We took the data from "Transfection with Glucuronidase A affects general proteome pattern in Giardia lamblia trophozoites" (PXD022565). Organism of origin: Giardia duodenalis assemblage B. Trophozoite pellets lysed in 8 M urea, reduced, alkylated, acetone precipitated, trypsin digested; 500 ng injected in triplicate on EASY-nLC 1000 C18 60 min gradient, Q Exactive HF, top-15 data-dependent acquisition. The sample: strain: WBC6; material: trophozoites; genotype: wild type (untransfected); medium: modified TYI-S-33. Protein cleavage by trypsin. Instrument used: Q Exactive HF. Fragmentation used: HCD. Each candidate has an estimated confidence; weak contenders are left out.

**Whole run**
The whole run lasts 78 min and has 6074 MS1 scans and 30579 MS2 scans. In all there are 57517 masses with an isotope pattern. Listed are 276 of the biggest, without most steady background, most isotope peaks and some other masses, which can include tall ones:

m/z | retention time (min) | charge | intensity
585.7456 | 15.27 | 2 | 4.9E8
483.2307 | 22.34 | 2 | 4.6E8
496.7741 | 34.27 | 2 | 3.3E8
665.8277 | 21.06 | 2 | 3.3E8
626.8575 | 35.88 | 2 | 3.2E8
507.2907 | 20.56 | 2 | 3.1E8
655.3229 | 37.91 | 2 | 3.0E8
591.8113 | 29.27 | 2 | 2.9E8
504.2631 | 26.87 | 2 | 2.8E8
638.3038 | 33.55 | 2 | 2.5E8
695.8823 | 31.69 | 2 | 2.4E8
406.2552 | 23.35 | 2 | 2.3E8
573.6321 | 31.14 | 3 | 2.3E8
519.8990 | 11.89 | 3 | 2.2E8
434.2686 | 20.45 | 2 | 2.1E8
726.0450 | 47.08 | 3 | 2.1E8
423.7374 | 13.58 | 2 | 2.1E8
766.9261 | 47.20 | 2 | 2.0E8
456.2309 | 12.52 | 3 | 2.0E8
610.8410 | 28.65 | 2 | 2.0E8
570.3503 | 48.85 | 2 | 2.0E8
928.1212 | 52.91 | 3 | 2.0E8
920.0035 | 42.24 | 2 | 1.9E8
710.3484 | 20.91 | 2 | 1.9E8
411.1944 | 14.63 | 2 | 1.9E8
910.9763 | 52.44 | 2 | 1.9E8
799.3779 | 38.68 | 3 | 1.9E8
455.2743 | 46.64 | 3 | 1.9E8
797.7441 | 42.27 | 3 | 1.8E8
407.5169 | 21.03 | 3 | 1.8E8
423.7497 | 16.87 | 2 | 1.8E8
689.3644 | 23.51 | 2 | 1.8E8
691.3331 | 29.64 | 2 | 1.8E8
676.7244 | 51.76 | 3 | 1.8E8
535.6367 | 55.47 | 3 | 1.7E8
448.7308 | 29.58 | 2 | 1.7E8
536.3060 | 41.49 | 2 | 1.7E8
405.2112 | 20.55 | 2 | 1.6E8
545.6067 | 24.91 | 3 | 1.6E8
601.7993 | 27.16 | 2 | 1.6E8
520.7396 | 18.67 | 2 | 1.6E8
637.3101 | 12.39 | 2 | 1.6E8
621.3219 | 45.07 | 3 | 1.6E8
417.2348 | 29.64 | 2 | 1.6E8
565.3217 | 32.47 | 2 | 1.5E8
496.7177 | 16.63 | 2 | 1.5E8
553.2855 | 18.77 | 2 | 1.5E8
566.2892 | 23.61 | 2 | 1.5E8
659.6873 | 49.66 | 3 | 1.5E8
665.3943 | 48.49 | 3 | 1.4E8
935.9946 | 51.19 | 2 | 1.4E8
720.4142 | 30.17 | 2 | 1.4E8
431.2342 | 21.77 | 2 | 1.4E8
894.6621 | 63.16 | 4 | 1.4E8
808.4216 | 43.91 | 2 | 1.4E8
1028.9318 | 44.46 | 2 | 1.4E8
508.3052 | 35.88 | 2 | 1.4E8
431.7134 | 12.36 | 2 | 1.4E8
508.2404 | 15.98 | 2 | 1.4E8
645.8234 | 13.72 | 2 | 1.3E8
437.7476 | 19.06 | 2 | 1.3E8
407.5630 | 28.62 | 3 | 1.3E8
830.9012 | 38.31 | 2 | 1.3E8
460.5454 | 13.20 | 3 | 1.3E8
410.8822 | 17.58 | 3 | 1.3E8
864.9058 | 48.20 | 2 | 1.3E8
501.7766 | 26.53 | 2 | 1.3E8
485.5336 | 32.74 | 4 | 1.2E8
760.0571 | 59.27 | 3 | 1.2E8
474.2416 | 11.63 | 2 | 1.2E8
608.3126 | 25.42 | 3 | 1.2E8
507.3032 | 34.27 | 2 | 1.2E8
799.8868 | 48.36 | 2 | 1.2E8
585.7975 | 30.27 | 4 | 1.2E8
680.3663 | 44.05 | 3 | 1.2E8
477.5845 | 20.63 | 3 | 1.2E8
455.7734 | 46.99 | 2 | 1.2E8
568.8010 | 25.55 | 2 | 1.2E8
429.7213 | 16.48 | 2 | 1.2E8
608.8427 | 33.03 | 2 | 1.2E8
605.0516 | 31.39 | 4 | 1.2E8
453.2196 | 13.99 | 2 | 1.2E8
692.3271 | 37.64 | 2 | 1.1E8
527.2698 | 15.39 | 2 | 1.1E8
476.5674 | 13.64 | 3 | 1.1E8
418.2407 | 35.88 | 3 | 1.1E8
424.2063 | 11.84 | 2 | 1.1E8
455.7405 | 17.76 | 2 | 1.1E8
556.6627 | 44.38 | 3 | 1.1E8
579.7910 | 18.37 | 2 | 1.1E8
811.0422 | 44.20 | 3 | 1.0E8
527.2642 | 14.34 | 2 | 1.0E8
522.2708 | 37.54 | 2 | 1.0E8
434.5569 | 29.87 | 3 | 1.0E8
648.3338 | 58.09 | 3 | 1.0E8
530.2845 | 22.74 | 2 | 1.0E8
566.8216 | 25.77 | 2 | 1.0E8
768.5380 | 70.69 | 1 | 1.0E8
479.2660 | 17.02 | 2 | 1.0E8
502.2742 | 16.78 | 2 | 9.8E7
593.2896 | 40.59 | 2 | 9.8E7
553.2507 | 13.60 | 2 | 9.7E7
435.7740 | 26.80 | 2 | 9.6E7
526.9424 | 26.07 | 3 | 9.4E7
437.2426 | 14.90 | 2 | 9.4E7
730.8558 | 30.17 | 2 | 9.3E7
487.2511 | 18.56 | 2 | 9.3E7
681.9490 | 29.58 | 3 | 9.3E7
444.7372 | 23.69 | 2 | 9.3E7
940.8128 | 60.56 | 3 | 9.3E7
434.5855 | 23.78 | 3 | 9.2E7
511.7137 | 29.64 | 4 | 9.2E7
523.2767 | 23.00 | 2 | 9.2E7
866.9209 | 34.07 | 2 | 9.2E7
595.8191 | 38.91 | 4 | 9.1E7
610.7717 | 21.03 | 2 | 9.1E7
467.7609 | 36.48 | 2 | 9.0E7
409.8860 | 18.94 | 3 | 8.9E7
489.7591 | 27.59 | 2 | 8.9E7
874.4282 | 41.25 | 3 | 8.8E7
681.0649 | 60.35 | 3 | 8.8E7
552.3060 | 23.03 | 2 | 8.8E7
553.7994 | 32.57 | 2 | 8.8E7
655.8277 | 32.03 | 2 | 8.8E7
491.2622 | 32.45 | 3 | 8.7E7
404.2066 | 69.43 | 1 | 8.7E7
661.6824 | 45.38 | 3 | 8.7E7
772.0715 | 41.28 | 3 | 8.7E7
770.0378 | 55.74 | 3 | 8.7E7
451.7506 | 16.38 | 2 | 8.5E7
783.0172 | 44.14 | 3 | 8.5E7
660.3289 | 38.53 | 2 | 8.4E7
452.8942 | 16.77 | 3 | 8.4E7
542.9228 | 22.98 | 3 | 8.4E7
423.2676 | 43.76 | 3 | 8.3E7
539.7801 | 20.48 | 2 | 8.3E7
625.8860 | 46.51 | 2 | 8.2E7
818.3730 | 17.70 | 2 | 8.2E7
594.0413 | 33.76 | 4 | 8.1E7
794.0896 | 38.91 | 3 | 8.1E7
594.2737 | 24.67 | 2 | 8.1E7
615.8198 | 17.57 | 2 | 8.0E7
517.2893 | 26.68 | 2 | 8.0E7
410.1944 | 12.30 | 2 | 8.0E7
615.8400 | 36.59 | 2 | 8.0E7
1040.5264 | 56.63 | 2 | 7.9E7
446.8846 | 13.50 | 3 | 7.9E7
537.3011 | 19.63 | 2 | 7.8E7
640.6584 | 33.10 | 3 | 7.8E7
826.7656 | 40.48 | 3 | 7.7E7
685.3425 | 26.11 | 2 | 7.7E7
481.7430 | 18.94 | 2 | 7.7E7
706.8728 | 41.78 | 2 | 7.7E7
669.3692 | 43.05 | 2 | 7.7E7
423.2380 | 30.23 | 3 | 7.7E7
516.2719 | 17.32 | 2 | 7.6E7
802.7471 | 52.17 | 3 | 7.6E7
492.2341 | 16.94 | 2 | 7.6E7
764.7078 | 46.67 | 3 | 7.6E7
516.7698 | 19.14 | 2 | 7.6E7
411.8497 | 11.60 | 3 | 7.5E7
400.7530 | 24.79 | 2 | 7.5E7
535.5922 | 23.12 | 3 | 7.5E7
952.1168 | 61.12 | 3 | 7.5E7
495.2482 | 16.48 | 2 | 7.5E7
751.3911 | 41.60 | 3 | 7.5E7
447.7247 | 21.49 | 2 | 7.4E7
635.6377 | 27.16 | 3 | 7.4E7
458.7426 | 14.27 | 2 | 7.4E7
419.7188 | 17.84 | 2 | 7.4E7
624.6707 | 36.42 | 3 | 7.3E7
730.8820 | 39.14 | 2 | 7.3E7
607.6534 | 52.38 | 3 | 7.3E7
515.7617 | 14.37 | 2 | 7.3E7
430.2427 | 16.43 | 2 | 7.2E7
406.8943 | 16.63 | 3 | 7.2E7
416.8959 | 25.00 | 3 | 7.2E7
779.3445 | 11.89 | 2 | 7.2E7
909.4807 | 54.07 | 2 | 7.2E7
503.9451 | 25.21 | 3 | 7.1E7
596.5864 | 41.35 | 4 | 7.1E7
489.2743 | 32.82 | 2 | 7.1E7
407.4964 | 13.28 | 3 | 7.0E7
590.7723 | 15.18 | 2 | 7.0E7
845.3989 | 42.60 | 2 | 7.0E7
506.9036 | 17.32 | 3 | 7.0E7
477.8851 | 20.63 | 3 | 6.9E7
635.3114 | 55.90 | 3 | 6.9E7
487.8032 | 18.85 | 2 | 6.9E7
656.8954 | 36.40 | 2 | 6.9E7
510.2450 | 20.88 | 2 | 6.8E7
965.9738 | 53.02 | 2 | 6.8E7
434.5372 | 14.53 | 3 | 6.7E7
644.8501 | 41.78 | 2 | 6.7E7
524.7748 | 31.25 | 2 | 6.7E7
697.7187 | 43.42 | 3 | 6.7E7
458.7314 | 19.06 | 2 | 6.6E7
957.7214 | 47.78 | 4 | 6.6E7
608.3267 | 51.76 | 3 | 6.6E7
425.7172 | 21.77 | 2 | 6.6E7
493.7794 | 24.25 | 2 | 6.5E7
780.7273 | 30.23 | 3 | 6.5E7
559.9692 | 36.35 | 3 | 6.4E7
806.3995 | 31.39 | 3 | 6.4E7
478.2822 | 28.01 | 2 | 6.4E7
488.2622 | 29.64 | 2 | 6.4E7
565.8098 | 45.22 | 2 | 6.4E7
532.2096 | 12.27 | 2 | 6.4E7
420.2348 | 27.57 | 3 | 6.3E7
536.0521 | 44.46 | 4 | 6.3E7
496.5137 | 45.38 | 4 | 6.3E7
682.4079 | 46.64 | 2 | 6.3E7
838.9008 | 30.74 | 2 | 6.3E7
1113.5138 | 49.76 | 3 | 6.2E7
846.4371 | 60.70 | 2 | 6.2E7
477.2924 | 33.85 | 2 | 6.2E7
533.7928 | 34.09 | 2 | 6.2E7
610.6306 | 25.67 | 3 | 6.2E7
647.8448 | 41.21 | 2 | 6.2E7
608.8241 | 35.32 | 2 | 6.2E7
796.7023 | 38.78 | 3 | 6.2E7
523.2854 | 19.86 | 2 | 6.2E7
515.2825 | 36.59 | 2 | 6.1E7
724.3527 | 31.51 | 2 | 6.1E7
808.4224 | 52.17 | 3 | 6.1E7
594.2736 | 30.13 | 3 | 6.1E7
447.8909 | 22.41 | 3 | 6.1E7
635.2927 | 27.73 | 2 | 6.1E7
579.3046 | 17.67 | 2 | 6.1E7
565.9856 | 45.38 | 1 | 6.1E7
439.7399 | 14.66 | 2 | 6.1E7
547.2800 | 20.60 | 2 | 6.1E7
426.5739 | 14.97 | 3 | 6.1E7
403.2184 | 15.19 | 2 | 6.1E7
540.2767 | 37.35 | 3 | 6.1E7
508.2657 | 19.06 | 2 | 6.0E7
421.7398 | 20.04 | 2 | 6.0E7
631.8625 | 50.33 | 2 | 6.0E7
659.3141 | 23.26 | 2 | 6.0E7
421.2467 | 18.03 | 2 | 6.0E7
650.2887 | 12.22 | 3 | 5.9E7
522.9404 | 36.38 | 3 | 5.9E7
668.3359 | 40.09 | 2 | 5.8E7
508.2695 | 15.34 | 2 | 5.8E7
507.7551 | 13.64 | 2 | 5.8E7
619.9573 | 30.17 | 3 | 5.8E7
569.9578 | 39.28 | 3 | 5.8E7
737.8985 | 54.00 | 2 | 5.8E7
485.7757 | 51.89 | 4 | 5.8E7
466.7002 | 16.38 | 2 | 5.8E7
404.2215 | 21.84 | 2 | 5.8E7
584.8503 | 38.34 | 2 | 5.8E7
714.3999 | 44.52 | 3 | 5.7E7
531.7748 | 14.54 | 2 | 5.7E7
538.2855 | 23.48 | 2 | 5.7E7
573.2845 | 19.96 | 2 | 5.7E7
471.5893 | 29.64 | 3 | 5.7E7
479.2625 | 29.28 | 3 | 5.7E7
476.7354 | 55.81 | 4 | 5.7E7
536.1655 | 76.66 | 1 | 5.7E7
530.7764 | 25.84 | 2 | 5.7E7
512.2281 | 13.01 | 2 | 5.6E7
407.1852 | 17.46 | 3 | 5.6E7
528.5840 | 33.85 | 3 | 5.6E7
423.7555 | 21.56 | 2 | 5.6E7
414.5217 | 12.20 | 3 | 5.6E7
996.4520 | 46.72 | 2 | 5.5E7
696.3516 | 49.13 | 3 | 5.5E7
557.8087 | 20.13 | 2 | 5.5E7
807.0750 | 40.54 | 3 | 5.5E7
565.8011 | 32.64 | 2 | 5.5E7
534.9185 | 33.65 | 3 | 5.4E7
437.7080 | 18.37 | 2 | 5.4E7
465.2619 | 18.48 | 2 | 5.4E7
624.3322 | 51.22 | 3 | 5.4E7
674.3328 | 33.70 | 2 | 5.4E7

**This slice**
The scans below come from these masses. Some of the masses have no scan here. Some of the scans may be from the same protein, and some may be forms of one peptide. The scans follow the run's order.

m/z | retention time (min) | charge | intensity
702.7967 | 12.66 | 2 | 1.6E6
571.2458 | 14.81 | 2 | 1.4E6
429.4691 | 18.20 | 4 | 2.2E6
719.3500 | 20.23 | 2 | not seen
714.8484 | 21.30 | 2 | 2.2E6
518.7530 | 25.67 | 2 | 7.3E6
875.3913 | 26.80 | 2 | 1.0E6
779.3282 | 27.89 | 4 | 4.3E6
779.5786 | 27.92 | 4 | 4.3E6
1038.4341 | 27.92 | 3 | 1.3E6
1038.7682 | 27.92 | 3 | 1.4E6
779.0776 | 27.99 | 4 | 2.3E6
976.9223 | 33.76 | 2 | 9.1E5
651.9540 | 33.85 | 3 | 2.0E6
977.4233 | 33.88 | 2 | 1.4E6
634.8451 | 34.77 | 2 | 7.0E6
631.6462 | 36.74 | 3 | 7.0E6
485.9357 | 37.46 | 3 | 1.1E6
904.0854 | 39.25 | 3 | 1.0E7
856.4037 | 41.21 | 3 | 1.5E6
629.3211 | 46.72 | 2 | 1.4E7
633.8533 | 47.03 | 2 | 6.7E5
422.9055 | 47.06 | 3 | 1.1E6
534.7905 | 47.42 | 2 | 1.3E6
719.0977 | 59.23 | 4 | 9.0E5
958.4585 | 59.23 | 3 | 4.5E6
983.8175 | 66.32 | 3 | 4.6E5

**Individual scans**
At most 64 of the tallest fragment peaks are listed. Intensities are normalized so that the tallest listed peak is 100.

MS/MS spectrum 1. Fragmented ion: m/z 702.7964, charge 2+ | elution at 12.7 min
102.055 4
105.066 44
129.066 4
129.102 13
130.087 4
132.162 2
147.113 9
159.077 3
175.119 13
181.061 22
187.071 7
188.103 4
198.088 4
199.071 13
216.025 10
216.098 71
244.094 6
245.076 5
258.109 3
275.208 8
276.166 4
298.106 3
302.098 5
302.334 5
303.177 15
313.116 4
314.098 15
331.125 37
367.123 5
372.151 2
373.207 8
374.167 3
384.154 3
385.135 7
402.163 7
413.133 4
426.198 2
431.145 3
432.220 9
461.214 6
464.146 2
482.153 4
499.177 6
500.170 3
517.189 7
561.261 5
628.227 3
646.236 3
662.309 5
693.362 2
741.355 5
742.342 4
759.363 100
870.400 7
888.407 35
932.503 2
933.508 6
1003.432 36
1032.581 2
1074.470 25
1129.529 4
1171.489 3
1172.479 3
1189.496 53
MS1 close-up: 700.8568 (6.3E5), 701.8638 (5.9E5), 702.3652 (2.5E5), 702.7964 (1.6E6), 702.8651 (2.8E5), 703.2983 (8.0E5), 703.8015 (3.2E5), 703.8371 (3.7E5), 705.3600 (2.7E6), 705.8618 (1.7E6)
Fragment assignments:
175.119,y1
303.177,y2
432.220,y3
561.261,y4
662.309,y5
759.363,y6
888.407,y7
1003.432,y8
1074.470,y9
1189.496,y10
216.098,b2
331.125,b3
402.163,b4
517.189,b5
646.236,b6
741.355,y6-H2O
742.342,y6-NH3
870.400,y7-H2O
1171.489,y10-H2O
1172.479,y10-NH3
198.088,b2-H2O
199.071,b2-NH3
313.116,b3-H2O
314.098,b3-NH3
384.154,b4-H2O
385.135,b4-NH3
499.177,b5-H2O
188.103,a2
374.167,a4
159.077,internal-DA-CO
187.071,internal-DA
244.094,internal-QD
245.076,internal-DE
258.109,internal-EQ
302.098,internal-DAD
102.055,imm(E)
Assignment: SQDADEPTEEQR
Posterior probability: 0.99

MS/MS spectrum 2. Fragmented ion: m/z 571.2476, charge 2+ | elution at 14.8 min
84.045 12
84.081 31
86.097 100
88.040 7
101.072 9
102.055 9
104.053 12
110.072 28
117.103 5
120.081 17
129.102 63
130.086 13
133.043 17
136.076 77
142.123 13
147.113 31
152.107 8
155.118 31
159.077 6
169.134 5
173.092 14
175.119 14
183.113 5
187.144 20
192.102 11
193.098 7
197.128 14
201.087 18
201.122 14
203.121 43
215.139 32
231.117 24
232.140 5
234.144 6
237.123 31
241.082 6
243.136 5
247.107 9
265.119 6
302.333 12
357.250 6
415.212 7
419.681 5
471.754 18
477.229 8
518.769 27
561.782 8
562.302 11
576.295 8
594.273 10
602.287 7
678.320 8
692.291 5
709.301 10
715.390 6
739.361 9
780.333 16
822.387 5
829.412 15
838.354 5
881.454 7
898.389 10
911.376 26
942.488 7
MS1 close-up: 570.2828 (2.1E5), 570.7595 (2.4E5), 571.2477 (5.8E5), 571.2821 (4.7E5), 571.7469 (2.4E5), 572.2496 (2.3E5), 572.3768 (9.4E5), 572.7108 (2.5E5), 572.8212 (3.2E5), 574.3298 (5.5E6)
Fragment assignments:
147.113,y1
234.144,y2
594.273,y6
709.301,y7
780.333,y8
911.376,y9
231.117,b2
129.102,y1-H2O
130.086,y1-NH3
203.121,a2
84.045,imm(E-H2O)
84.081,imm(K-NH3)
88.040,imm(D)
102.055,imm(E)
104.053,imm(M)
Assignment: VMMADGSSESK
Posterior probability: 0.99

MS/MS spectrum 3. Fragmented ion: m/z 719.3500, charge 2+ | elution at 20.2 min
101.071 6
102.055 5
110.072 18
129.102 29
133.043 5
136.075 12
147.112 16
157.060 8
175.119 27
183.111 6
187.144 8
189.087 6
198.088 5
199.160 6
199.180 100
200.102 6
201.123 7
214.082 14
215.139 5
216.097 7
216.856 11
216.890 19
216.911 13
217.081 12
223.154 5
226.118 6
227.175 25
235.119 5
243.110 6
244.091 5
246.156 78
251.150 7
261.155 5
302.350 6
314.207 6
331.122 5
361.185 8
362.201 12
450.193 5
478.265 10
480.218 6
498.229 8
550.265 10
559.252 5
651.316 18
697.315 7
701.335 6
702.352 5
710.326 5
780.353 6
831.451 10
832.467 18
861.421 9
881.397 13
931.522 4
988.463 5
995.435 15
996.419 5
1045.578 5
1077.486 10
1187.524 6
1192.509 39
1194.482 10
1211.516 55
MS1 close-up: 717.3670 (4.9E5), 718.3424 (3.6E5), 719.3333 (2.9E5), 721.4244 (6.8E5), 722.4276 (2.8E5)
Fragment assignments:
147.112,y1
261.155,y2
362.201,y3
550.265,y5
651.316,y6
780.353,y7
881.397,y8
995.435,y9
498.229,y9++
1211.516,y11
227.175,b2
314.207,b3
129.102,y1-H2O
1194.482,y11-NH3
199.180,a2
331.122,internal-SEN
102.055,imm(E)
Assignment: LISENTETGMTNK
Posterior probability: 0.99

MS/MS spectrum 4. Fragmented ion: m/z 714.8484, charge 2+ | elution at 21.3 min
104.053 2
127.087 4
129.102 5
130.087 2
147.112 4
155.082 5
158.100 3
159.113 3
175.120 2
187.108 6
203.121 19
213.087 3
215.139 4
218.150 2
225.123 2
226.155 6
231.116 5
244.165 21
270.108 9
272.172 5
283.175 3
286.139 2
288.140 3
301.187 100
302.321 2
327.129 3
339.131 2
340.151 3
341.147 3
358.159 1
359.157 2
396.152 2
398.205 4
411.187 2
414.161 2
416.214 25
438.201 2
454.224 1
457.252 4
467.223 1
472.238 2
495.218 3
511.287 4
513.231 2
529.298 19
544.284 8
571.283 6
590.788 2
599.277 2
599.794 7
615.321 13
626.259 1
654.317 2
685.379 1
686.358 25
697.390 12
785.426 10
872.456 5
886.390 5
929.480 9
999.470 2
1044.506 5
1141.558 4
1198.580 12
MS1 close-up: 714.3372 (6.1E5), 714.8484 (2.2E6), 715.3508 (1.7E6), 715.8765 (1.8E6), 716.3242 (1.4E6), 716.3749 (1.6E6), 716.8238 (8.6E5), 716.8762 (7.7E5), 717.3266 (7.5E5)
Fragment assignments:
175.120,y1
272.172,y2
457.252,y4
544.284,y5
615.321,y6
686.358,y7
785.426,y8
872.456,y9
929.480,y10
1044.506,y11
1141.558,y12
571.283,y12++
1198.580,y13
599.794,y13++
231.116,b2
288.140,b3
590.788,y13-H2O++
626.259,b7-H2O
203.121,a2
270.108,internal-GPD
327.129,internal-GPDG
359.157,internal-DGSV
104.053,imm(M)
Assignment: MVGPDGSVAASGQPR
Posterior probability: 0.99

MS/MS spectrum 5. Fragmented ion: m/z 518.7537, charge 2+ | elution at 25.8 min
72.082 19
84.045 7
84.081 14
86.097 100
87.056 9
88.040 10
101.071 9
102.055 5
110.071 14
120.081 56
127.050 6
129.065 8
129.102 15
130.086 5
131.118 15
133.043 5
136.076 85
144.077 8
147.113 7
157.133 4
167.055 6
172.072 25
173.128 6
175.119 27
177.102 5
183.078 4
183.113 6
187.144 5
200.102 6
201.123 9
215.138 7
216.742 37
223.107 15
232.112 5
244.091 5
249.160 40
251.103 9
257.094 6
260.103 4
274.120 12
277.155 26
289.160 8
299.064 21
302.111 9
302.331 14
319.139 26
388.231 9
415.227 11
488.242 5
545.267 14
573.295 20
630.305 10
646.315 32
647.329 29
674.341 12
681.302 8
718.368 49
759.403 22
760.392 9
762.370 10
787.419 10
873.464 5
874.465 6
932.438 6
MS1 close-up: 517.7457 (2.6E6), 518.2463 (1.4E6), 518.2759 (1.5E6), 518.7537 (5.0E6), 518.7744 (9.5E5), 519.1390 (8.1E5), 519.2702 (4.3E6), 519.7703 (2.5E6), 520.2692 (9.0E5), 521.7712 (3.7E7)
Fragment assignments:
175.119,y1
289.160,y2
388.231,y3
647.329,y5
718.368,y6
172.072,b2
319.139,b3
630.305,y5-NH3
302.111,b3-NH3
87.056,a1
144.077,a2
72.082,imm(V)
84.045,imm(Q-NH3)
101.071,imm(Q)
120.081,imm(F)
Assignment: NGFAQMVNR
Posterior probability: 0.99

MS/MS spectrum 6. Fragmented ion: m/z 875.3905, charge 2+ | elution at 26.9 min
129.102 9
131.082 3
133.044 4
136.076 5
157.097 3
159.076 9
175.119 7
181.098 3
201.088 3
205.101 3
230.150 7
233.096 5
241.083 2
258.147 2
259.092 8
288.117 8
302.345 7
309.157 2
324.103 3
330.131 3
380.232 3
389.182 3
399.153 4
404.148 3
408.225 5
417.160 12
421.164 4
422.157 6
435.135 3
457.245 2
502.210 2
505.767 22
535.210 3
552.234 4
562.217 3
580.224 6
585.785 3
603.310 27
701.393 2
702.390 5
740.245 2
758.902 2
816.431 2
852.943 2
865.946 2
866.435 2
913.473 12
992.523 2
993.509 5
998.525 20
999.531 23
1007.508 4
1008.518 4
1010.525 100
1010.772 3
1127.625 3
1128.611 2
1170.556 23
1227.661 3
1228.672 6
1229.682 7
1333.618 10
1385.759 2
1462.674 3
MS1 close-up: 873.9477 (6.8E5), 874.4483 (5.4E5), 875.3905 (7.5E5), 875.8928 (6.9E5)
Fragment assignments:
175.119,y1
603.310,y5
816.431,y7
913.473,y8
457.245,y8++
1010.525,y9
505.767,y9++
1170.556,y10
585.785,y10++
1333.618,y11
1462.674,y12
159.076,b2
288.117,b3
417.160,b4
580.224,b5
740.245,b6
992.523,y9-H2O
993.509,y9-NH3
399.153,b4-H2O
562.217,b5-H2O
131.082,a2
552.234,a5
201.088,internal-AE
241.083,internal-EE-H2O
259.092,internal-EE
309.157,internal-PPN
324.103,internal-YC[Carbamidomethyl]
330.131,internal-AEE
404.148,internal-EEY-H2O
408.225,internal-PPNV
422.157,internal-EEY
133.044,imm(C(cam))
136.076,imm(Y)
Assignment: SAEEYC[Carbamidomethyl]PPNVPTTER
Posterior probability: 0.99

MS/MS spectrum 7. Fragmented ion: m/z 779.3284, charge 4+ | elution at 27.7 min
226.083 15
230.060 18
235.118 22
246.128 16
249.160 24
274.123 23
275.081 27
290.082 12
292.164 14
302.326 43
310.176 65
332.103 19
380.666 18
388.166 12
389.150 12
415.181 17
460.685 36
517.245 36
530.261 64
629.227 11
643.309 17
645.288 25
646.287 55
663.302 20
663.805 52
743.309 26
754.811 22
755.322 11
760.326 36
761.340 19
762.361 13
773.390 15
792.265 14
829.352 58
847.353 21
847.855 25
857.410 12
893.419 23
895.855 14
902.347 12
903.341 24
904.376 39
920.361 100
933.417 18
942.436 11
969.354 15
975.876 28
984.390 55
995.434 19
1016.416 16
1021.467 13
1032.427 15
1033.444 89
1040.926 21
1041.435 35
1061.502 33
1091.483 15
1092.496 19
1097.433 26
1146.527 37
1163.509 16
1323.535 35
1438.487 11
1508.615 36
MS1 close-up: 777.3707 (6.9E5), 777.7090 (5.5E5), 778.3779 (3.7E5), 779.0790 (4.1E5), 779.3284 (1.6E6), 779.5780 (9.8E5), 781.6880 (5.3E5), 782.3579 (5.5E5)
Fragment assignments:
310.176,y2
530.261,y4
645.288,y5
773.390,y6
933.417,y7
1163.509,y9
1323.535,y10
1508.615,y12
754.811,y12++
847.353,y14++
904.376,y15++
984.390,y16++
1040.926,y17++
517.245,b4
646.287,b5
760.326,b6
380.666,b6++
920.361,b7
460.685,b7++
1033.444,b8
1146.527,b9
292.164,y2-H2O
895.855,y15-NH3++
975.876,y16-NH3++
1032.427,y17-NH3++
743.309,b6-NH3
902.347,b7-H2O
903.341,b7-NH3
1016.416,b8-NH3
246.128,internal-C[Carbamidomethyl]L-CO
274.123,internal-C[Carbamidomethyl]L
275.081,internal-NC[Carbamidomethyl]
290.082,internal-C[Carbamidomethyl]E
332.103,internal-C[Carbamidomethyl]NG
388.166,internal-NC[Carbamidomethyl]L
389.150,internal-C[Carbamidomethyl]EV
847.855,y14++ 13C
1041.435,y17++ 13C
Assignment: KC[Carbamidomethyl]EVENC[Carbamidomethyl]LLC[Carbamidomethyl]NGQGQC[Carbamidomethyl]ETC[Carbamidomethyl]KDGYYK picked at isotope +1
Posterior probability: 0.99

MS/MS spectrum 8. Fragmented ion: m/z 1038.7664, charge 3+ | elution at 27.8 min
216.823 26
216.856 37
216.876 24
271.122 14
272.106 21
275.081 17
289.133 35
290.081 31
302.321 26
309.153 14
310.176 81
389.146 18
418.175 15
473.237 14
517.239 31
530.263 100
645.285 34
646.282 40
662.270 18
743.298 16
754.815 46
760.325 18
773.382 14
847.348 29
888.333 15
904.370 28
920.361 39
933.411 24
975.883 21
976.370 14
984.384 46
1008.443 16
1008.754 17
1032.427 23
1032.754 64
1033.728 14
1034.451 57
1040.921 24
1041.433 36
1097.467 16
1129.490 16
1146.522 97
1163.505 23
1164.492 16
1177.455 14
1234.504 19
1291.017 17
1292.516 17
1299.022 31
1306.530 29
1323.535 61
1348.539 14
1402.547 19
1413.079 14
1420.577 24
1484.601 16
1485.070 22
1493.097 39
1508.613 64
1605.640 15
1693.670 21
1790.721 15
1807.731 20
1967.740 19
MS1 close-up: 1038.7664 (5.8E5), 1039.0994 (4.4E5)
Fragment assignments:
310.176,y2
473.237,y3
530.263,y4
645.285,y5
773.382,y6
933.411,y7
1034.451,y8
1163.505,y9
1323.535,y10
662.270,y10++
1508.613,y12
754.815,y12++
1693.670,y14
847.348,y14++
1807.731,y15
904.370,y15++
1967.740,y16
984.384,y16++
1040.921,y17++
1097.467,y18++
1234.504,y20++
1299.022,y21++
1348.539,y22++
1413.079,y23++
1493.097,y24++
289.133,b2
418.175,b3
517.239,b4
646.282,b5
760.325,b6
920.361,b7
1146.522,b9
1420.577,b11
975.883,b16++
1292.516,b21++
1402.547,b23++
1790.721,y15-NH3
1484.601,y24-NH3++
271.122,b2-H2O
272.106,b2-NH3
743.298,b6-NH3
1129.490,b9-NH3
1032.427,precursor-H2O+++
1032.754,precursor-NH3+++
275.081,internal-NC[Carbamidomethyl]
290.081,internal-C[Carbamidomethyl]E
389.146,internal-C[Carbamidomethyl]EV
Assignment: KC[Carbamidomethyl]EVENC[Carbamidomethyl]LLC[Carbamidomethyl]NGQGQC[Carbamidomethyl]ETC[Carbamidomethyl]KDGYYK picked at isotope +1
Posterior probability: 0.99

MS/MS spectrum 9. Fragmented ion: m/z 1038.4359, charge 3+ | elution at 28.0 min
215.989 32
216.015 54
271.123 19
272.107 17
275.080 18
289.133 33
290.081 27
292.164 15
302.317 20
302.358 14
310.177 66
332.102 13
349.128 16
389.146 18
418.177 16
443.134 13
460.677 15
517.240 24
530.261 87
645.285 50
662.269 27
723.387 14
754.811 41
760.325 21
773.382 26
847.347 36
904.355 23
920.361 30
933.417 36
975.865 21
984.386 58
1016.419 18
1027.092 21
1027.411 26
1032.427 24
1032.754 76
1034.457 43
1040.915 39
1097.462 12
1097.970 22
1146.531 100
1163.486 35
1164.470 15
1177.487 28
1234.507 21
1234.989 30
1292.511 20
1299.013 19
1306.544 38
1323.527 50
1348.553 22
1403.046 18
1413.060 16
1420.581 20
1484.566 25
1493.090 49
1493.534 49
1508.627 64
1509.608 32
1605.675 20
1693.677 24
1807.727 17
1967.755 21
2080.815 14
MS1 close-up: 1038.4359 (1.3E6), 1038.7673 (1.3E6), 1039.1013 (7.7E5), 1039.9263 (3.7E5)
Fragment assignments:
310.177,y2
530.261,y4
645.285,y5
773.382,y6
933.417,y7
1034.457,y8
1163.486,y9
1323.527,y10
662.269,y10++
1508.627,y12
754.811,y12++
1693.677,y14
847.347,y14++
1807.727,y15
904.355,y15++
1967.755,y16
984.386,y16++
2080.815,y17
1040.915,y17++
1097.462,y18++
1177.487,y19++
1234.507,y20++
1299.013,y21++
1348.553,y22++
1413.060,y23++
1493.090,y24++
289.133,b2
418.177,b3
517.240,b4
760.325,b6
920.361,b7
460.677,b7++
1146.531,b9
1306.544,b10
1420.581,b11
1605.675,b13
1234.989,b20++
1292.511,b21++
292.164,y2-H2O
975.865,y16-NH3++
1484.566,y24-NH3++
271.123,b2-H2O
272.107,b2-NH3
1016.419,b8-NH3
1032.427,precursor-H2O+++
1032.754,precursor-NH3+++
275.080,internal-NC[Carbamidomethyl]
290.081,internal-C[Carbamidomethyl]E
332.102,internal-C[Carbamidomethyl]NG
389.146,internal-C[Carbamidomethyl]EV
1097.970,y18++ 13C
Assignment: KC[Carbamidomethyl]EVENC[Carbamidomethyl]LLC[Carbamidomethyl]NGQGQC[Carbamidomethyl]ETC[Carbamidomethyl]KDGYYK
Posterior probability: 0.99

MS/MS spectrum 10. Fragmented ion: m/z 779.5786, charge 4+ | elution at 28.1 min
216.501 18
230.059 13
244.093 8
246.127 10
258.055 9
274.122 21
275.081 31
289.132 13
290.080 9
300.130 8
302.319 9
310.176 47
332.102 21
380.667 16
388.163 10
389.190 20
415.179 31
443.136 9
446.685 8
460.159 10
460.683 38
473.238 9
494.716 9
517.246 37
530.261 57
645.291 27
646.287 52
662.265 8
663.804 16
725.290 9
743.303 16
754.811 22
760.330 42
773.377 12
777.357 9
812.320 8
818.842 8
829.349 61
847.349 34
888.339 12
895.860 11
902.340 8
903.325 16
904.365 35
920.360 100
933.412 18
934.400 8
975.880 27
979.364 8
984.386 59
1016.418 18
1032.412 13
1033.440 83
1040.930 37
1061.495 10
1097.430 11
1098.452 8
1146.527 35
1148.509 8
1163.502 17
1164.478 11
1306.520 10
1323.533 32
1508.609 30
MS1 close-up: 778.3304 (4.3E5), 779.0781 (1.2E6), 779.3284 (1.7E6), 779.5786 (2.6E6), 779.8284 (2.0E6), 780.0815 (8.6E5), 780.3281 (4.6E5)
Fragment assignments:
310.176,y2
473.238,y3
530.261,y4
645.291,y5
773.377,y6
933.412,y7
1163.502,y9
1323.533,y10
662.265,y10++
1508.609,y12
754.811,y12++
818.842,y13++
847.349,y14++
904.365,y15++
984.386,y16++
1040.930,y17++
289.132,b2
517.246,b4
646.287,b5
760.330,b6
380.667,b6++
920.360,b7
460.683,b7++
1033.440,b8
1146.527,b9
1306.520,y10-NH3
895.860,y15-NH3++
975.880,y16-NH3++
1032.412,y17-NH3++
743.303,b6-NH3
902.340,b7-H2O
903.325,b7-NH3
1016.418,b8-NH3
244.093,internal-EN
246.127,internal-C[Carbamidomethyl]L-CO
274.122,internal-C[Carbamidomethyl]L
275.081,internal-NC[Carbamidomethyl]
290.080,internal-C[Carbamidomethyl]E
300.130,internal-NGQ
332.102,internal-C[Carbamidomethyl]NG
388.163,internal-NC[Carbamidomethyl]L
460.159,internal-C[Carbamidomethyl]NGQ
Assignment: KC[Carbamidomethyl]EVENC[Carbamidomethyl]LLC[Carbamidomethyl]NGQGQC[Carbamidomethyl]ETC[Carbamidomethyl]KDGYYK picked at isotope +2
Posterior probability: 0.99

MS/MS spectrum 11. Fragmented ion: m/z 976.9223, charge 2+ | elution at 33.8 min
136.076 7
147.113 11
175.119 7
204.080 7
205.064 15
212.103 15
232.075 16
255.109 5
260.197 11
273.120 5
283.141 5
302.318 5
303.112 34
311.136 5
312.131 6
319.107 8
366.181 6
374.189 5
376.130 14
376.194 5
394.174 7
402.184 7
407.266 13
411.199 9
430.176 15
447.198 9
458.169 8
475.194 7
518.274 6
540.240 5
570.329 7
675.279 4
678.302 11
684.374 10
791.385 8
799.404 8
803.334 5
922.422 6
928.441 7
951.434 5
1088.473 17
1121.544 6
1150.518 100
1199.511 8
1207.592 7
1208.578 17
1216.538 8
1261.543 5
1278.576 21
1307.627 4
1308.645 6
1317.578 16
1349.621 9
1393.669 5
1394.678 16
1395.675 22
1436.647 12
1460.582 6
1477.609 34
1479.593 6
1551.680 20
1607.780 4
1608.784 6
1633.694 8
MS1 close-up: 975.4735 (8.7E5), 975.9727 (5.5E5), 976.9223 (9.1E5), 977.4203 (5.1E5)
Fragment assignments:
175.119,y1
376.194,y3
518.274,y5
678.302,y6
791.385,y7
922.422,y8
1150.518,y10
1278.576,y11
1349.621,y12
1436.647,y13
1551.680,y14
232.075,b2
303.112,b3
402.184,b4
675.279,b7
803.334,b8
1261.543,y11-NH3
1633.694,y15-NH3
204.080,a2
374.189,a4
255.109,internal-ASN-H2O
273.120,internal-ASN
Assignment: AC[Carbamidomethyl]AVDSAQPMMLC[Carbamidomethyl]AASNR
Posterior probability: 0.99
Looks chimeric with: M[Oxidation]GNGVC[Carbamidomethyl]TQC[Carbamidomethyl]EDNYFLK/2 at m/z 976.40, with y1 147.113, b2 205.064, y2 260.197, b3 319.107, b4 376.130, y3 407.266, b5 475.194, y4 570.329, y5 684.374, y6 799.404, y7 928.441, y8 1088.473, y9 1216.538, y10 1317.578, y11 1477.609

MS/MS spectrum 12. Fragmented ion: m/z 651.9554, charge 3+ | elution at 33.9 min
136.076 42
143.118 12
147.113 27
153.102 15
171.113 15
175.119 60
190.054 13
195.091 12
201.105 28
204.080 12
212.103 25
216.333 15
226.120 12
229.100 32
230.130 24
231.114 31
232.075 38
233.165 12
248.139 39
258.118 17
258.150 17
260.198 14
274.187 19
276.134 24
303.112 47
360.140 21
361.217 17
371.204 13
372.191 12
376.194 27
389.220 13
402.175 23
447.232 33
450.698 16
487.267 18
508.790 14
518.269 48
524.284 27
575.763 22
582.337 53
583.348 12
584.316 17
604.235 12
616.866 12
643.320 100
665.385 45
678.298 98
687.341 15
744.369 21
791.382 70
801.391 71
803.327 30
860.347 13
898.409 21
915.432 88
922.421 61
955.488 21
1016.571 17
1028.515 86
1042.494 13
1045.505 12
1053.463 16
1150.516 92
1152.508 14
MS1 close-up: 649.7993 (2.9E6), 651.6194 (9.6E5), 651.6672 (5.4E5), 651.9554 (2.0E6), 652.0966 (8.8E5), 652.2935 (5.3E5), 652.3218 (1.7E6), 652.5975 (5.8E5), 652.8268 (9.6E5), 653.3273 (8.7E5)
Fragment assignments:
175.119,y1
376.194,y3
447.232,y4
518.269,y5
678.298,y6
791.382,y7
922.421,y8
1053.463,y9
1150.516,y10
575.763,y10++
232.075,b2
303.112,b3
604.235,b6
803.327,b8
204.080,a2
360.140,internal-PMM
Assignment: AC[Carbamidomethyl]AVDSAQPMMLC[Carbamidomethyl]AASNR picked at isotope +1
Posterior probability: 0.99

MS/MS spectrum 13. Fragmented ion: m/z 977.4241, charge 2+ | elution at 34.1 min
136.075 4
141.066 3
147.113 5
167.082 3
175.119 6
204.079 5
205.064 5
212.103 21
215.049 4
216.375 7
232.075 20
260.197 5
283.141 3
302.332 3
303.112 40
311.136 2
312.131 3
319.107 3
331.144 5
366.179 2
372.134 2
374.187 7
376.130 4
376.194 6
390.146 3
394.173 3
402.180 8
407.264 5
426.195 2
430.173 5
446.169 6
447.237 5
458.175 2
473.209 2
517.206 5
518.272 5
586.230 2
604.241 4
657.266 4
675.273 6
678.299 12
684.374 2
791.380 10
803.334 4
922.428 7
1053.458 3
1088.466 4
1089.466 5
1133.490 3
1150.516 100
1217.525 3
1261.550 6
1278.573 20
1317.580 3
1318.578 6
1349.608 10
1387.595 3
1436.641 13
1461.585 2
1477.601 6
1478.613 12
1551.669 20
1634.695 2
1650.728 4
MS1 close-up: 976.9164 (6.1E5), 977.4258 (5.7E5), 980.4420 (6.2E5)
Fragment assignments:
175.119,y1
376.194,y3
518.272,y5
678.299,y6
791.380,y7
922.428,y8
1053.458,y9
1150.516,y10
1278.573,y11
1349.608,y12
1436.641,y13
1551.669,y14
1650.728,y15
232.075,b2
303.112,b3
402.180,b4
517.206,b5
604.241,b6
675.273,b7
803.334,b8
1133.490,y10-NH3
1261.550,y11-NH3
586.230,b6-H2O
657.266,b7-H2O
204.079,a2
374.187,a4
331.144,internal-C[Carbamidomethyl]AV
390.146,internal-C[Carbamidomethyl]AAS
446.169,internal-C[Carbamidomethyl]AVD
Assignment: AC[Carbamidomethyl]AVDSAQPMMLC[Carbamidomethyl]AASNR picked at isotope +1
Posterior probability: 0.99

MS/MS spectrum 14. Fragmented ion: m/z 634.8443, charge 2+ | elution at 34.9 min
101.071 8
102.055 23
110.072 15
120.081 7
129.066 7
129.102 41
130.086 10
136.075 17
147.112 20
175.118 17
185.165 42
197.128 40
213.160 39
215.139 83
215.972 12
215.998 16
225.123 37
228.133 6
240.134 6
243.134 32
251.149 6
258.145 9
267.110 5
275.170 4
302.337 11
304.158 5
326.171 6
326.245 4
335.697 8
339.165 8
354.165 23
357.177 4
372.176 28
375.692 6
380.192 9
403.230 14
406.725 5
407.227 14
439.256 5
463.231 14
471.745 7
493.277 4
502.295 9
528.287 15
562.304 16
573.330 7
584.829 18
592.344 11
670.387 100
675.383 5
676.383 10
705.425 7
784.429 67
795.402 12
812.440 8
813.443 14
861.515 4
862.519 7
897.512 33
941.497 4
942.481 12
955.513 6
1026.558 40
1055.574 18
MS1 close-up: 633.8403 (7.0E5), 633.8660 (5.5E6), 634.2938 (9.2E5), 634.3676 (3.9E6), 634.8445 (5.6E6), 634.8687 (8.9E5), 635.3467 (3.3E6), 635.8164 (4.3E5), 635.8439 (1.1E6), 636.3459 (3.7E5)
Fragment assignments:
175.118,y1
304.158,y2
403.230,y3
502.295,y4
573.330,y5
670.387,y6
335.697,y6++
784.429,y7
897.512,y8
1026.558,y9
243.134,b2
372.176,b3
225.123,b2-H2O
354.165,b3-H2O
102.055,a1
215.139,a2
228.133,internal-IN
339.165,internal-EIN-H2O
357.177,internal-EIN
Assignment: EIEINPAVVER
Posterior probability: 0.99
Looks chimeric with: VLLEHIVGMQK/2 at m/z 633.87, with y1 147.112, b2 213.160, y2 275.170, b3 326.245, y4 463.231, y5 562.304, b5 592.344, y6 675.383, b6 705.425, y7 812.440, b8 861.515

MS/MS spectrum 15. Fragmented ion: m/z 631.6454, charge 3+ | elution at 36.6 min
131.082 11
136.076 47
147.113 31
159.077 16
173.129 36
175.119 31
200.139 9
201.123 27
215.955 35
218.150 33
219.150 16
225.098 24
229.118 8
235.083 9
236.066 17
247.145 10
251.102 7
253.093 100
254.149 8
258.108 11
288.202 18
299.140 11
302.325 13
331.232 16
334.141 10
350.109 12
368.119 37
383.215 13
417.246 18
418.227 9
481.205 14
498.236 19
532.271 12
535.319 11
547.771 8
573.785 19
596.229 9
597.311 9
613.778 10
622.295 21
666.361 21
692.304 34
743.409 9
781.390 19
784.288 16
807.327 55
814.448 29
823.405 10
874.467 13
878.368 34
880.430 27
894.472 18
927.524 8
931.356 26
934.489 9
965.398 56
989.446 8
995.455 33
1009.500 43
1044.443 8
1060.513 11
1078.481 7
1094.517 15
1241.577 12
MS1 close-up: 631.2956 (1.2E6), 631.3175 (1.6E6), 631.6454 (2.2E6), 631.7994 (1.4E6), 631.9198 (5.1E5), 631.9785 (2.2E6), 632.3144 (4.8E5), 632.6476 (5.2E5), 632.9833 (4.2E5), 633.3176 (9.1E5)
Fragment assignments:
175.119,y1
383.215,y3
498.236,y4
597.311,y5
823.405,y7
880.430,y8
995.455,y9
1094.517,y10
547.771,y10++
1241.577,y11
201.123,b2
173.129,a2
136.076,imm(Y)
Assignment: ISTSYVFVDGPEVDAHR picked at isotope +1
Posterior probability: 0.99
Looks chimeric with: LKEQIMALSADC[Carbamidomethyl]DELR/3 at m/z 631.31, with y2 288.202, y3 417.246, y4 532.271, y5 692.304, b6 743.409, y6 807.327, b7 814.448, y7 878.368, y8 965.398, y9 1078.481

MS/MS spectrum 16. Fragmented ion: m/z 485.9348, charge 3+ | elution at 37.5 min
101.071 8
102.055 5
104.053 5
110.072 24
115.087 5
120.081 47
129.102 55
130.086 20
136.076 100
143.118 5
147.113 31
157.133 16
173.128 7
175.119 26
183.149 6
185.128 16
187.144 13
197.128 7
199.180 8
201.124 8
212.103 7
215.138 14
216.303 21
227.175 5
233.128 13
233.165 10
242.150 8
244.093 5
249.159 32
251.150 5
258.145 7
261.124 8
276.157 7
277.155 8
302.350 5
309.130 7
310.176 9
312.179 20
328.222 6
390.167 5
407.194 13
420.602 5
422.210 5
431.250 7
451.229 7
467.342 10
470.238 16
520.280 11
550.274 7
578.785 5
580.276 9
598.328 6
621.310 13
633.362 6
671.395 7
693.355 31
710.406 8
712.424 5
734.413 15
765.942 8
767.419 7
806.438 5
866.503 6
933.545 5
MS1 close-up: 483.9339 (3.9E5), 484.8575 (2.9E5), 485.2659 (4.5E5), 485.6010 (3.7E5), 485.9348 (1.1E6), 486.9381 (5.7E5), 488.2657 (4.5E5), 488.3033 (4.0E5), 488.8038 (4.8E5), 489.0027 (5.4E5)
Fragment assignments:
147.113,y1
276.157,y2
407.194,y3
520.280,y4
633.362,y5
734.413,y6
309.130,b3
422.210,b4
550.274,b5
621.310,b6
129.102,y1-H2O
130.086,y1-NH3
258.145,y2-H2O
390.167,y3-NH3
328.222,internal-TLL
101.071,imm(Q)
102.055,imm(E)
104.053,imm(M)
110.072,imm(H)
Assignment: NGHLQAVTLLMEK picked at isotope +2
Posterior probability: 0.99

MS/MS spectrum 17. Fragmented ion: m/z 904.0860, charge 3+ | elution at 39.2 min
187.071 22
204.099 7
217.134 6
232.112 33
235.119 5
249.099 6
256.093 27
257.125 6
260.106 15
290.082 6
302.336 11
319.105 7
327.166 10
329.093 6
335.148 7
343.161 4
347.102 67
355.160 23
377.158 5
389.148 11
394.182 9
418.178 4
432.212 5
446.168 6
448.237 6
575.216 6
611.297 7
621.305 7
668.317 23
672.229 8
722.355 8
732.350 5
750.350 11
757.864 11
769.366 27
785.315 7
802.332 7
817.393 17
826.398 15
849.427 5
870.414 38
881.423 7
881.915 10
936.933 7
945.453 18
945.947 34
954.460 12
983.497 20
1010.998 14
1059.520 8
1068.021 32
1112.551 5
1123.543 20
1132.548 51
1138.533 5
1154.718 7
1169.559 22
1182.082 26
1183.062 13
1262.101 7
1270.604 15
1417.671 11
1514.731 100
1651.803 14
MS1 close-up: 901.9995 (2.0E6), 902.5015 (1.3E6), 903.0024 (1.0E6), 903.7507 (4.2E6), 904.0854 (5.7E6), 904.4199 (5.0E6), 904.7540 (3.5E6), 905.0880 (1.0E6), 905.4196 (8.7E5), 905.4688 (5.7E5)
Fragment assignments:
335.148,y2
448.237,y3
611.297,y4
668.317,y5
769.366,y6
870.414,y7
983.497,y8
1112.551,y9
1169.559,y10
1270.604,y11
1417.671,y12
1514.731,y13
757.864,y13++
1651.803,y14
826.398,y14++
954.460,y16++
1010.998,y17++
1068.021,y18++
1132.548,y19++
1182.082,y20++
1262.101,y21++
187.071,b2
347.102,b3
446.168,b4
575.216,b5
802.332,b7
817.393,y14-H2O++
881.423,y15-H2O++
881.915,y15-NH3++
945.453,y16-H2O++
945.947,y16-NH3++
1059.520,y18-NH3++
1123.543,y19-H2O++
329.093,b3-H2O
672.229,b6-NH3
785.315,b7-NH3
319.105,a3
418.178,a4
232.112,internal-C[Carbamidomethyl]V-CO
235.119,internal-HP
257.125,internal-QQ
260.106,internal-C[Carbamidomethyl]V
290.082,internal-EC[Carbamidomethyl]
343.161,internal-VEN
389.148,internal-EC[Carbamidomethyl]V
394.182,internal-QQH
Assignment: GEC[Carbamidomethyl]VENIQQHPFTGELTTGYIC[Carbamidomethyl]R picked at isotope +1
Posterior probability: 0.99

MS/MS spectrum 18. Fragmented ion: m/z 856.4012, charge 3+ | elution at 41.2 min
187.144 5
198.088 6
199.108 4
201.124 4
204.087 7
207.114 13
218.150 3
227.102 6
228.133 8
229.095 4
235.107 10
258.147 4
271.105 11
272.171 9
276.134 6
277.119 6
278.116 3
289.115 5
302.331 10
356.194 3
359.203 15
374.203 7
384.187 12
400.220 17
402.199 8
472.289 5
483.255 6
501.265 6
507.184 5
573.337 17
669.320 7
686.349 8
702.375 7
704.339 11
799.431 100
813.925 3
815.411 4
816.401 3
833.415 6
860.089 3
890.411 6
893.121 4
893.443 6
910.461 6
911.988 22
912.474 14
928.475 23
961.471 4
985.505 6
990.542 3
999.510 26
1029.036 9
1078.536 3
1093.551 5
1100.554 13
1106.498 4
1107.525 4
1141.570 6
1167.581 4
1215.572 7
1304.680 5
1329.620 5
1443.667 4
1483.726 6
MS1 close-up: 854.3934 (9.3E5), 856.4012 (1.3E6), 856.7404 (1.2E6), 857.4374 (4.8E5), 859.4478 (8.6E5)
Fragment assignments:
272.171,y2
359.203,y3
472.289,y4
573.337,y5
702.375,y6
799.431,y7
400.220,y7++
928.475,y8
999.510,y9
1100.554,y10
1215.572,y11
1329.620,y12
1443.667,y13
289.115,b4
402.199,b5
501.265,b6
686.349,b8
833.415,b9
961.471,b10
228.133,y4-NH3++
910.461,y8-H2O
271.105,b4-H2O
384.187,b5-H2O
483.255,b6-H2O
669.320,b8-NH3
815.411,b9-H2O
816.401,b9-NH3
1107.525,b11-NH3
374.203,a5
199.108,internal-EP-CO
201.124,internal-SI
227.102,internal-EP
229.095,internal-NN
276.134,internal-FQ
278.116,internal-YN
507.184,internal-YNND
Assignment: SGGSIVNAFQYNNDTAEPETLSPR
Posterior probability: 0.99

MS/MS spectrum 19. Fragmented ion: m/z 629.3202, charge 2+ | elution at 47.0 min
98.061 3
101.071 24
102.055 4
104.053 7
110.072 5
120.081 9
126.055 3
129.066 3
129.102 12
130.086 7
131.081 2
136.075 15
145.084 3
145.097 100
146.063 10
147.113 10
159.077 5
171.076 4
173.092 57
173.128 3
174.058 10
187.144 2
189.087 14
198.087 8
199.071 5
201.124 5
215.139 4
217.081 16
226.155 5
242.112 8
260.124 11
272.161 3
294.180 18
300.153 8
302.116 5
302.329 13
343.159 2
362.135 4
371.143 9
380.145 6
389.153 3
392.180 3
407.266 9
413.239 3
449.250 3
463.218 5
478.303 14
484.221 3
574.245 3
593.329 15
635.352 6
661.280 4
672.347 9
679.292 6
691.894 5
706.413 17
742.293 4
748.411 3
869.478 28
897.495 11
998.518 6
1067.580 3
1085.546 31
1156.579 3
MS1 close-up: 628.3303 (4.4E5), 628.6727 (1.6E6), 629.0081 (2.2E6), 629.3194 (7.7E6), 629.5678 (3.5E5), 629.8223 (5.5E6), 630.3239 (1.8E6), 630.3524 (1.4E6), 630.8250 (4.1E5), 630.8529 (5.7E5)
Fragment assignments:
147.113,y1
294.180,y2
407.266,y3
478.303,y4
593.329,y5
706.413,y6
869.478,y7
998.518,y8
1085.546,y9
1156.579,y10
173.092,b2
260.124,b3
129.102,y1-H2O
130.086,y1-NH3
242.112,b3-H2O
145.097,a2
131.081,internal-AS-CO
159.077,internal-AS
189.087,internal-SE-CO
199.071,internal-SE-H2O
217.081,internal-SE
300.153,internal-LDA
362.135,internal-SEY-H2O
380.145,internal-SEY
392.180,internal-YLD
413.239,internal-LDAL
463.218,internal-YLDA
102.055,imm(E)
120.081,imm(F)
136.075,imm(Y)
Assignment: TASEYLDALFK
Posterior probability: 0.99

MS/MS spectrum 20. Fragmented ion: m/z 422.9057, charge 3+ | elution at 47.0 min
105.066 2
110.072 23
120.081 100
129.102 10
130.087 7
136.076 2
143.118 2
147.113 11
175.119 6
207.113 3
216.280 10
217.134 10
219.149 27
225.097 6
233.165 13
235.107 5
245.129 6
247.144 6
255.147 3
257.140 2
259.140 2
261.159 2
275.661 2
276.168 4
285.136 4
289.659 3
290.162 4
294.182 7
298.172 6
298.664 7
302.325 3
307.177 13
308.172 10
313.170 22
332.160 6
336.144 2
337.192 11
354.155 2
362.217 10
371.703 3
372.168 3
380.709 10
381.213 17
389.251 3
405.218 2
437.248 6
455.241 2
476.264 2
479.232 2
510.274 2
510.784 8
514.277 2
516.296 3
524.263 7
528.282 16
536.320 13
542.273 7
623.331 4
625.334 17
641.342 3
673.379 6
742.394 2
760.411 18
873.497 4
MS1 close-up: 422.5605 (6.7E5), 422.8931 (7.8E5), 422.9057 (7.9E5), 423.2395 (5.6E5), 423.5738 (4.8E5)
Fragment assignments:
175.119,y1
276.168,y2
389.251,y3
536.320,y4
673.379,y5
337.192,y5++
760.411,y6
380.709,y6++
873.497,y7
437.248,y7++
510.784,y8++
247.144,b2
259.140,y2-NH3
742.394,y6-H2O
371.703,y6-H2O++
219.149,a2
225.097,internal-SH
233.165,internal-FL-CO
257.140,internal-HF-CO
261.159,internal-FL
285.136,internal-HF
354.155,internal-SHF-H2O
372.168,internal-SHF
110.072,imm(H)
120.081,imm(F)
Assignment: FVFLSHFLTR
Posterior probability: 0.99
Looks chimeric with: GLHFSVPFSFK/3 at m/z 422.56, with y1 147.113, y2 294.182, b3 308.172, y3 381.213, b4 455.241, y4 528.282, b5 542.273, y5 625.334, b6 641.342

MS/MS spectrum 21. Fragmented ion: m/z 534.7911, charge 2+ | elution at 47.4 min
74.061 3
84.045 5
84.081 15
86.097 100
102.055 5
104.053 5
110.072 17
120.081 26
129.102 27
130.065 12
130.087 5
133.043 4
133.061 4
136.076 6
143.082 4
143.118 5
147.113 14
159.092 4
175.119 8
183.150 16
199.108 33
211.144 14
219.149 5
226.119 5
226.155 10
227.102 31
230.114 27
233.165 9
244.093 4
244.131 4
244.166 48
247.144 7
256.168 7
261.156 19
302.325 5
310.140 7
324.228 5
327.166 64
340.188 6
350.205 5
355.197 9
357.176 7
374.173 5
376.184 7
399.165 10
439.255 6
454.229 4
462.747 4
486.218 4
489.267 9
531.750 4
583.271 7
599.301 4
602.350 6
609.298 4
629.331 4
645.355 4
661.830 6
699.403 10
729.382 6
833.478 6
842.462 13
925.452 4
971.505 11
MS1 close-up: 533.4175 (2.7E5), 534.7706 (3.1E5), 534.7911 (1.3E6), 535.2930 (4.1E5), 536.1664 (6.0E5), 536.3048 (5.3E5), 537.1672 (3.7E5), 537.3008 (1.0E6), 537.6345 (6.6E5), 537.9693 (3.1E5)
Fragment assignments:
133.061,y1
230.114,y2
327.166,y3
143.082,b2
256.168,b3
629.331,b6
310.140,y3-NH3
324.228,internal-LLP
374.173,internal-LME
84.045,imm(E-H2O)
86.097,imm(L/I)
102.055,imm(E)
104.053,imm(M)
Assignment: AALMELLPPN
Posterior probability: 0.70
Could also be: something unlisted, 0.30
Looks chimeric with: IFHRPIC[Carbamidomethyl]PWDLPLLDNK/4 at m/z 534.29, with y1 147.113, y2 261.156, y3 376.184, y4 489.267, y5 602.350, y6 699.403

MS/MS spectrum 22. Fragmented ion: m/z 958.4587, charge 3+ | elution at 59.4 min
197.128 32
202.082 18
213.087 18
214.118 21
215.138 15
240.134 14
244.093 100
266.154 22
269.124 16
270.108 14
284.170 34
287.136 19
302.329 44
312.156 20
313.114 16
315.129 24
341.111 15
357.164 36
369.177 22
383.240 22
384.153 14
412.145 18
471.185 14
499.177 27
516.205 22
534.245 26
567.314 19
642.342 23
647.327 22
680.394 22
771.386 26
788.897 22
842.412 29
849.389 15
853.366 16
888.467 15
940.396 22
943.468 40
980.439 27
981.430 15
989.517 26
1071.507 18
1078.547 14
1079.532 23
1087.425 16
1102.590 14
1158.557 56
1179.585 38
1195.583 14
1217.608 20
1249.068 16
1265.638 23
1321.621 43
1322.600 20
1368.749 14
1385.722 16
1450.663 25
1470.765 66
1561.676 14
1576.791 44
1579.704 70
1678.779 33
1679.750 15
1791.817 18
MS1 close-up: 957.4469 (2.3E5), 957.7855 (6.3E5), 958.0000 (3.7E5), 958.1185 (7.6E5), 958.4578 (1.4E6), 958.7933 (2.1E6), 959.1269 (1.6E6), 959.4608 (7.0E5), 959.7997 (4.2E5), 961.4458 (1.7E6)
Fragment assignments:
284.170,y2
383.240,y3
642.342,y5
771.386,y6
842.412,y7
943.468,y8
1158.557,y10
1321.621,y11
1450.663,y12
1579.704,y13
1678.779,y14
1179.585,y20++
244.093,b3
315.129,b4
516.205,b6
1195.583,b12
412.145,b5-NH3
499.177,b6-NH3
287.136,a4
202.082,internal-NS
567.314,internal-PILNE
680.394,internal-PILNEL
Assignment: GDAANSPILNELVEEYSQTAEC[Carbamidomethyl]VVHK
Posterior probability: 0.99

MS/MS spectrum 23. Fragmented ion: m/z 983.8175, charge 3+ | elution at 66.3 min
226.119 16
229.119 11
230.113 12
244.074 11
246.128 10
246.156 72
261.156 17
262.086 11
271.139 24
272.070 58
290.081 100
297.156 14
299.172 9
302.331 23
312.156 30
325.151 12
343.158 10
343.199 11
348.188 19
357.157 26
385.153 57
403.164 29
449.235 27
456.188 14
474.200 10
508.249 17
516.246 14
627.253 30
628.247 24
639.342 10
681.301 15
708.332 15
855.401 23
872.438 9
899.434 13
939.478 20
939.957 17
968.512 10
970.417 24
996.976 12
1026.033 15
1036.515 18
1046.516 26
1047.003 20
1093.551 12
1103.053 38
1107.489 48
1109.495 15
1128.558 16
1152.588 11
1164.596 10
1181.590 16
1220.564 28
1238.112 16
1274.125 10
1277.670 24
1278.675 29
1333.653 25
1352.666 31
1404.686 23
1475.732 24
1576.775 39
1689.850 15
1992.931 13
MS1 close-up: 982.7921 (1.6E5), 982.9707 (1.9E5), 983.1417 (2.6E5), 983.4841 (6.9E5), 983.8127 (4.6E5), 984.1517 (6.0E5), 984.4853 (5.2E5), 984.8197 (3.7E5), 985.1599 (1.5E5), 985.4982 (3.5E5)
Fragment assignments:
261.156,y2
348.188,y3
449.235,y4
708.332,y6
855.401,y7
970.417,y8
1107.489,y9
1220.564,y10
1333.653,y11
1404.686,y12
1475.732,y13
1576.775,y14
1689.850,y15
939.478,y17++
1992.931,y18
996.976,y18++
1046.516,y19++
1103.053,y20++
1152.588,y21++
1238.112,y23++
290.081,b2
403.164,b3
474.200,b4
272.070,b2-H2O
385.153,b3-H2O
456.188,b4-H2O
627.253,b6-H2O
628.247,b6-NH3
262.086,a2
271.139,internal-NGV
299.172,internal-IAN
Assignment: EC[Carbamidomethyl]IANGVIVDGMITAALLHDFC[Carbamidomethyl]VTSNK picked at isotope +1
Posterior probability: 0.98

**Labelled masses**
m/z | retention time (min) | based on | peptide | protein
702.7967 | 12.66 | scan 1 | SQDADEPTEEQR | -
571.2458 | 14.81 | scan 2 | VMMADGSSESK | Chaperone protein dnaJ (A0A132NY84)
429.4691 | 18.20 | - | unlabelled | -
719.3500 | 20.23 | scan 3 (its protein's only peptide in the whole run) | LISENTETGMTNK | Protein 21.1 (A0A132NVP0) (rests on one peptide)
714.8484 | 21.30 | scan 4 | MVGPDGSVAASGQPR | Chaperone protein dnaJ (A0A132NY84)
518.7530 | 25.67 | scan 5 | NGFAQMVNR | -
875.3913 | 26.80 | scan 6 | SAEEYC[Carbamidomethyl]PPNVPTTER | -
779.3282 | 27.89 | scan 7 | KC[Carbamidomethyl]EVENC[Carbamidomethyl]LLC[Carbamidomethyl]NGQGQC[Carbamidomethyl]ETC[Carbamidomethyl]KDGYYK picked at isotope +1 | -
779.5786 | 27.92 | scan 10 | KC[Carbamidomethyl]EVENC[Carbamidomethyl]LLC[Carbamidomethyl]NGQGQC[Carbamidomethyl]ETC[Carbamidomethyl]KDGYYK picked at isotope +2 | -
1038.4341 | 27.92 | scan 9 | KC[Carbamidomethyl]EVENC[Carbamidomethyl]LLC[Carbamidomethyl]NGQGQC[Carbamidomethyl]ETC[Carbamidomethyl]KDGYYK | -
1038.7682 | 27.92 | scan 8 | KC[Carbamidomethyl]EVENC[Carbamidomethyl]LLC[Carbamidomethyl]NGQGQC[Carbamidomethyl]ETC[Carbamidomethyl]KDGYYK picked at isotope +1 | -
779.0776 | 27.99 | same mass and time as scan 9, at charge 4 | KC[Carbamidomethyl]EVENC[Carbamidomethyl]LLC[Carbamidomethyl]NGQGQC[Carbamidomethyl]ETC[Carbamidomethyl]KDGYYK | -
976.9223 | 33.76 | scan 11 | AC[Carbamidomethyl]AVDSAQPMMLC[Carbamidomethyl]AASNR | -
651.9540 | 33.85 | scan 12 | AC[Carbamidomethyl]AVDSAQPMMLC[Carbamidomethyl]AASNR picked at isotope +1 | -
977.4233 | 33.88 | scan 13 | AC[Carbamidomethyl]AVDSAQPMMLC[Carbamidomethyl]AASNR picked at isotope +1 | -
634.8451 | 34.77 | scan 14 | EIEINPAVVER | -
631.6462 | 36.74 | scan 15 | ISTSYVFVDGPEVDAHR picked at isotope +1 | -
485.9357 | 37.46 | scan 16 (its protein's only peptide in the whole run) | NGHLQAVTLLMEK picked at isotope +2 | Protein 21.1 (A0A132NVP0) (rests on one peptide)
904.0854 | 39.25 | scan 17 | GEC[Carbamidomethyl]VENIQQHPFTGELTTGYIC[Carbamidomethyl]R picked at isotope +1 | -
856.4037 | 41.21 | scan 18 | SGGSIVNAFQYNNDTAEPETLSPR | -
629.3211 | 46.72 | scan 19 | TASEYLDALFK | -
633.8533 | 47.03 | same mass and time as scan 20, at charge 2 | FVFLSHFLTR | -
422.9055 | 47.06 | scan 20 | FVFLSHFLTR | -
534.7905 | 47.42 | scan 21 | AALMELLPPN (uncertain) | Chaperone protein dnaJ (A0A132NY84), if the peptide is right
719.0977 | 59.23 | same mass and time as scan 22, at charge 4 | GDAANSPILNELVEEYSQTAEC[Carbamidomethyl]VVHK | -
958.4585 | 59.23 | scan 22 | GDAANSPILNELVEEYSQTAEC[Carbamidomethyl]VVHK | -
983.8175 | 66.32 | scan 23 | EC[Carbamidomethyl]IANGVIVDGMITAALLHDFC[Carbamidomethyl]VTSNK picked at isotope +1 | -

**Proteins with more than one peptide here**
- Scans 2 and 4: 2 peptides of Chaperone protein dnaJ (QR46_0929, A0A132NY84). These scans cover residues 76-90 and 178-188 of its 329 residues. Scan 21 may belong here too.
- Scans 3 and 16: 2 peptides of Protein 21.1 (QR46_1840, A0A132NVP0). These scans cover residues 334-346 and 664-676 of its 737 residues.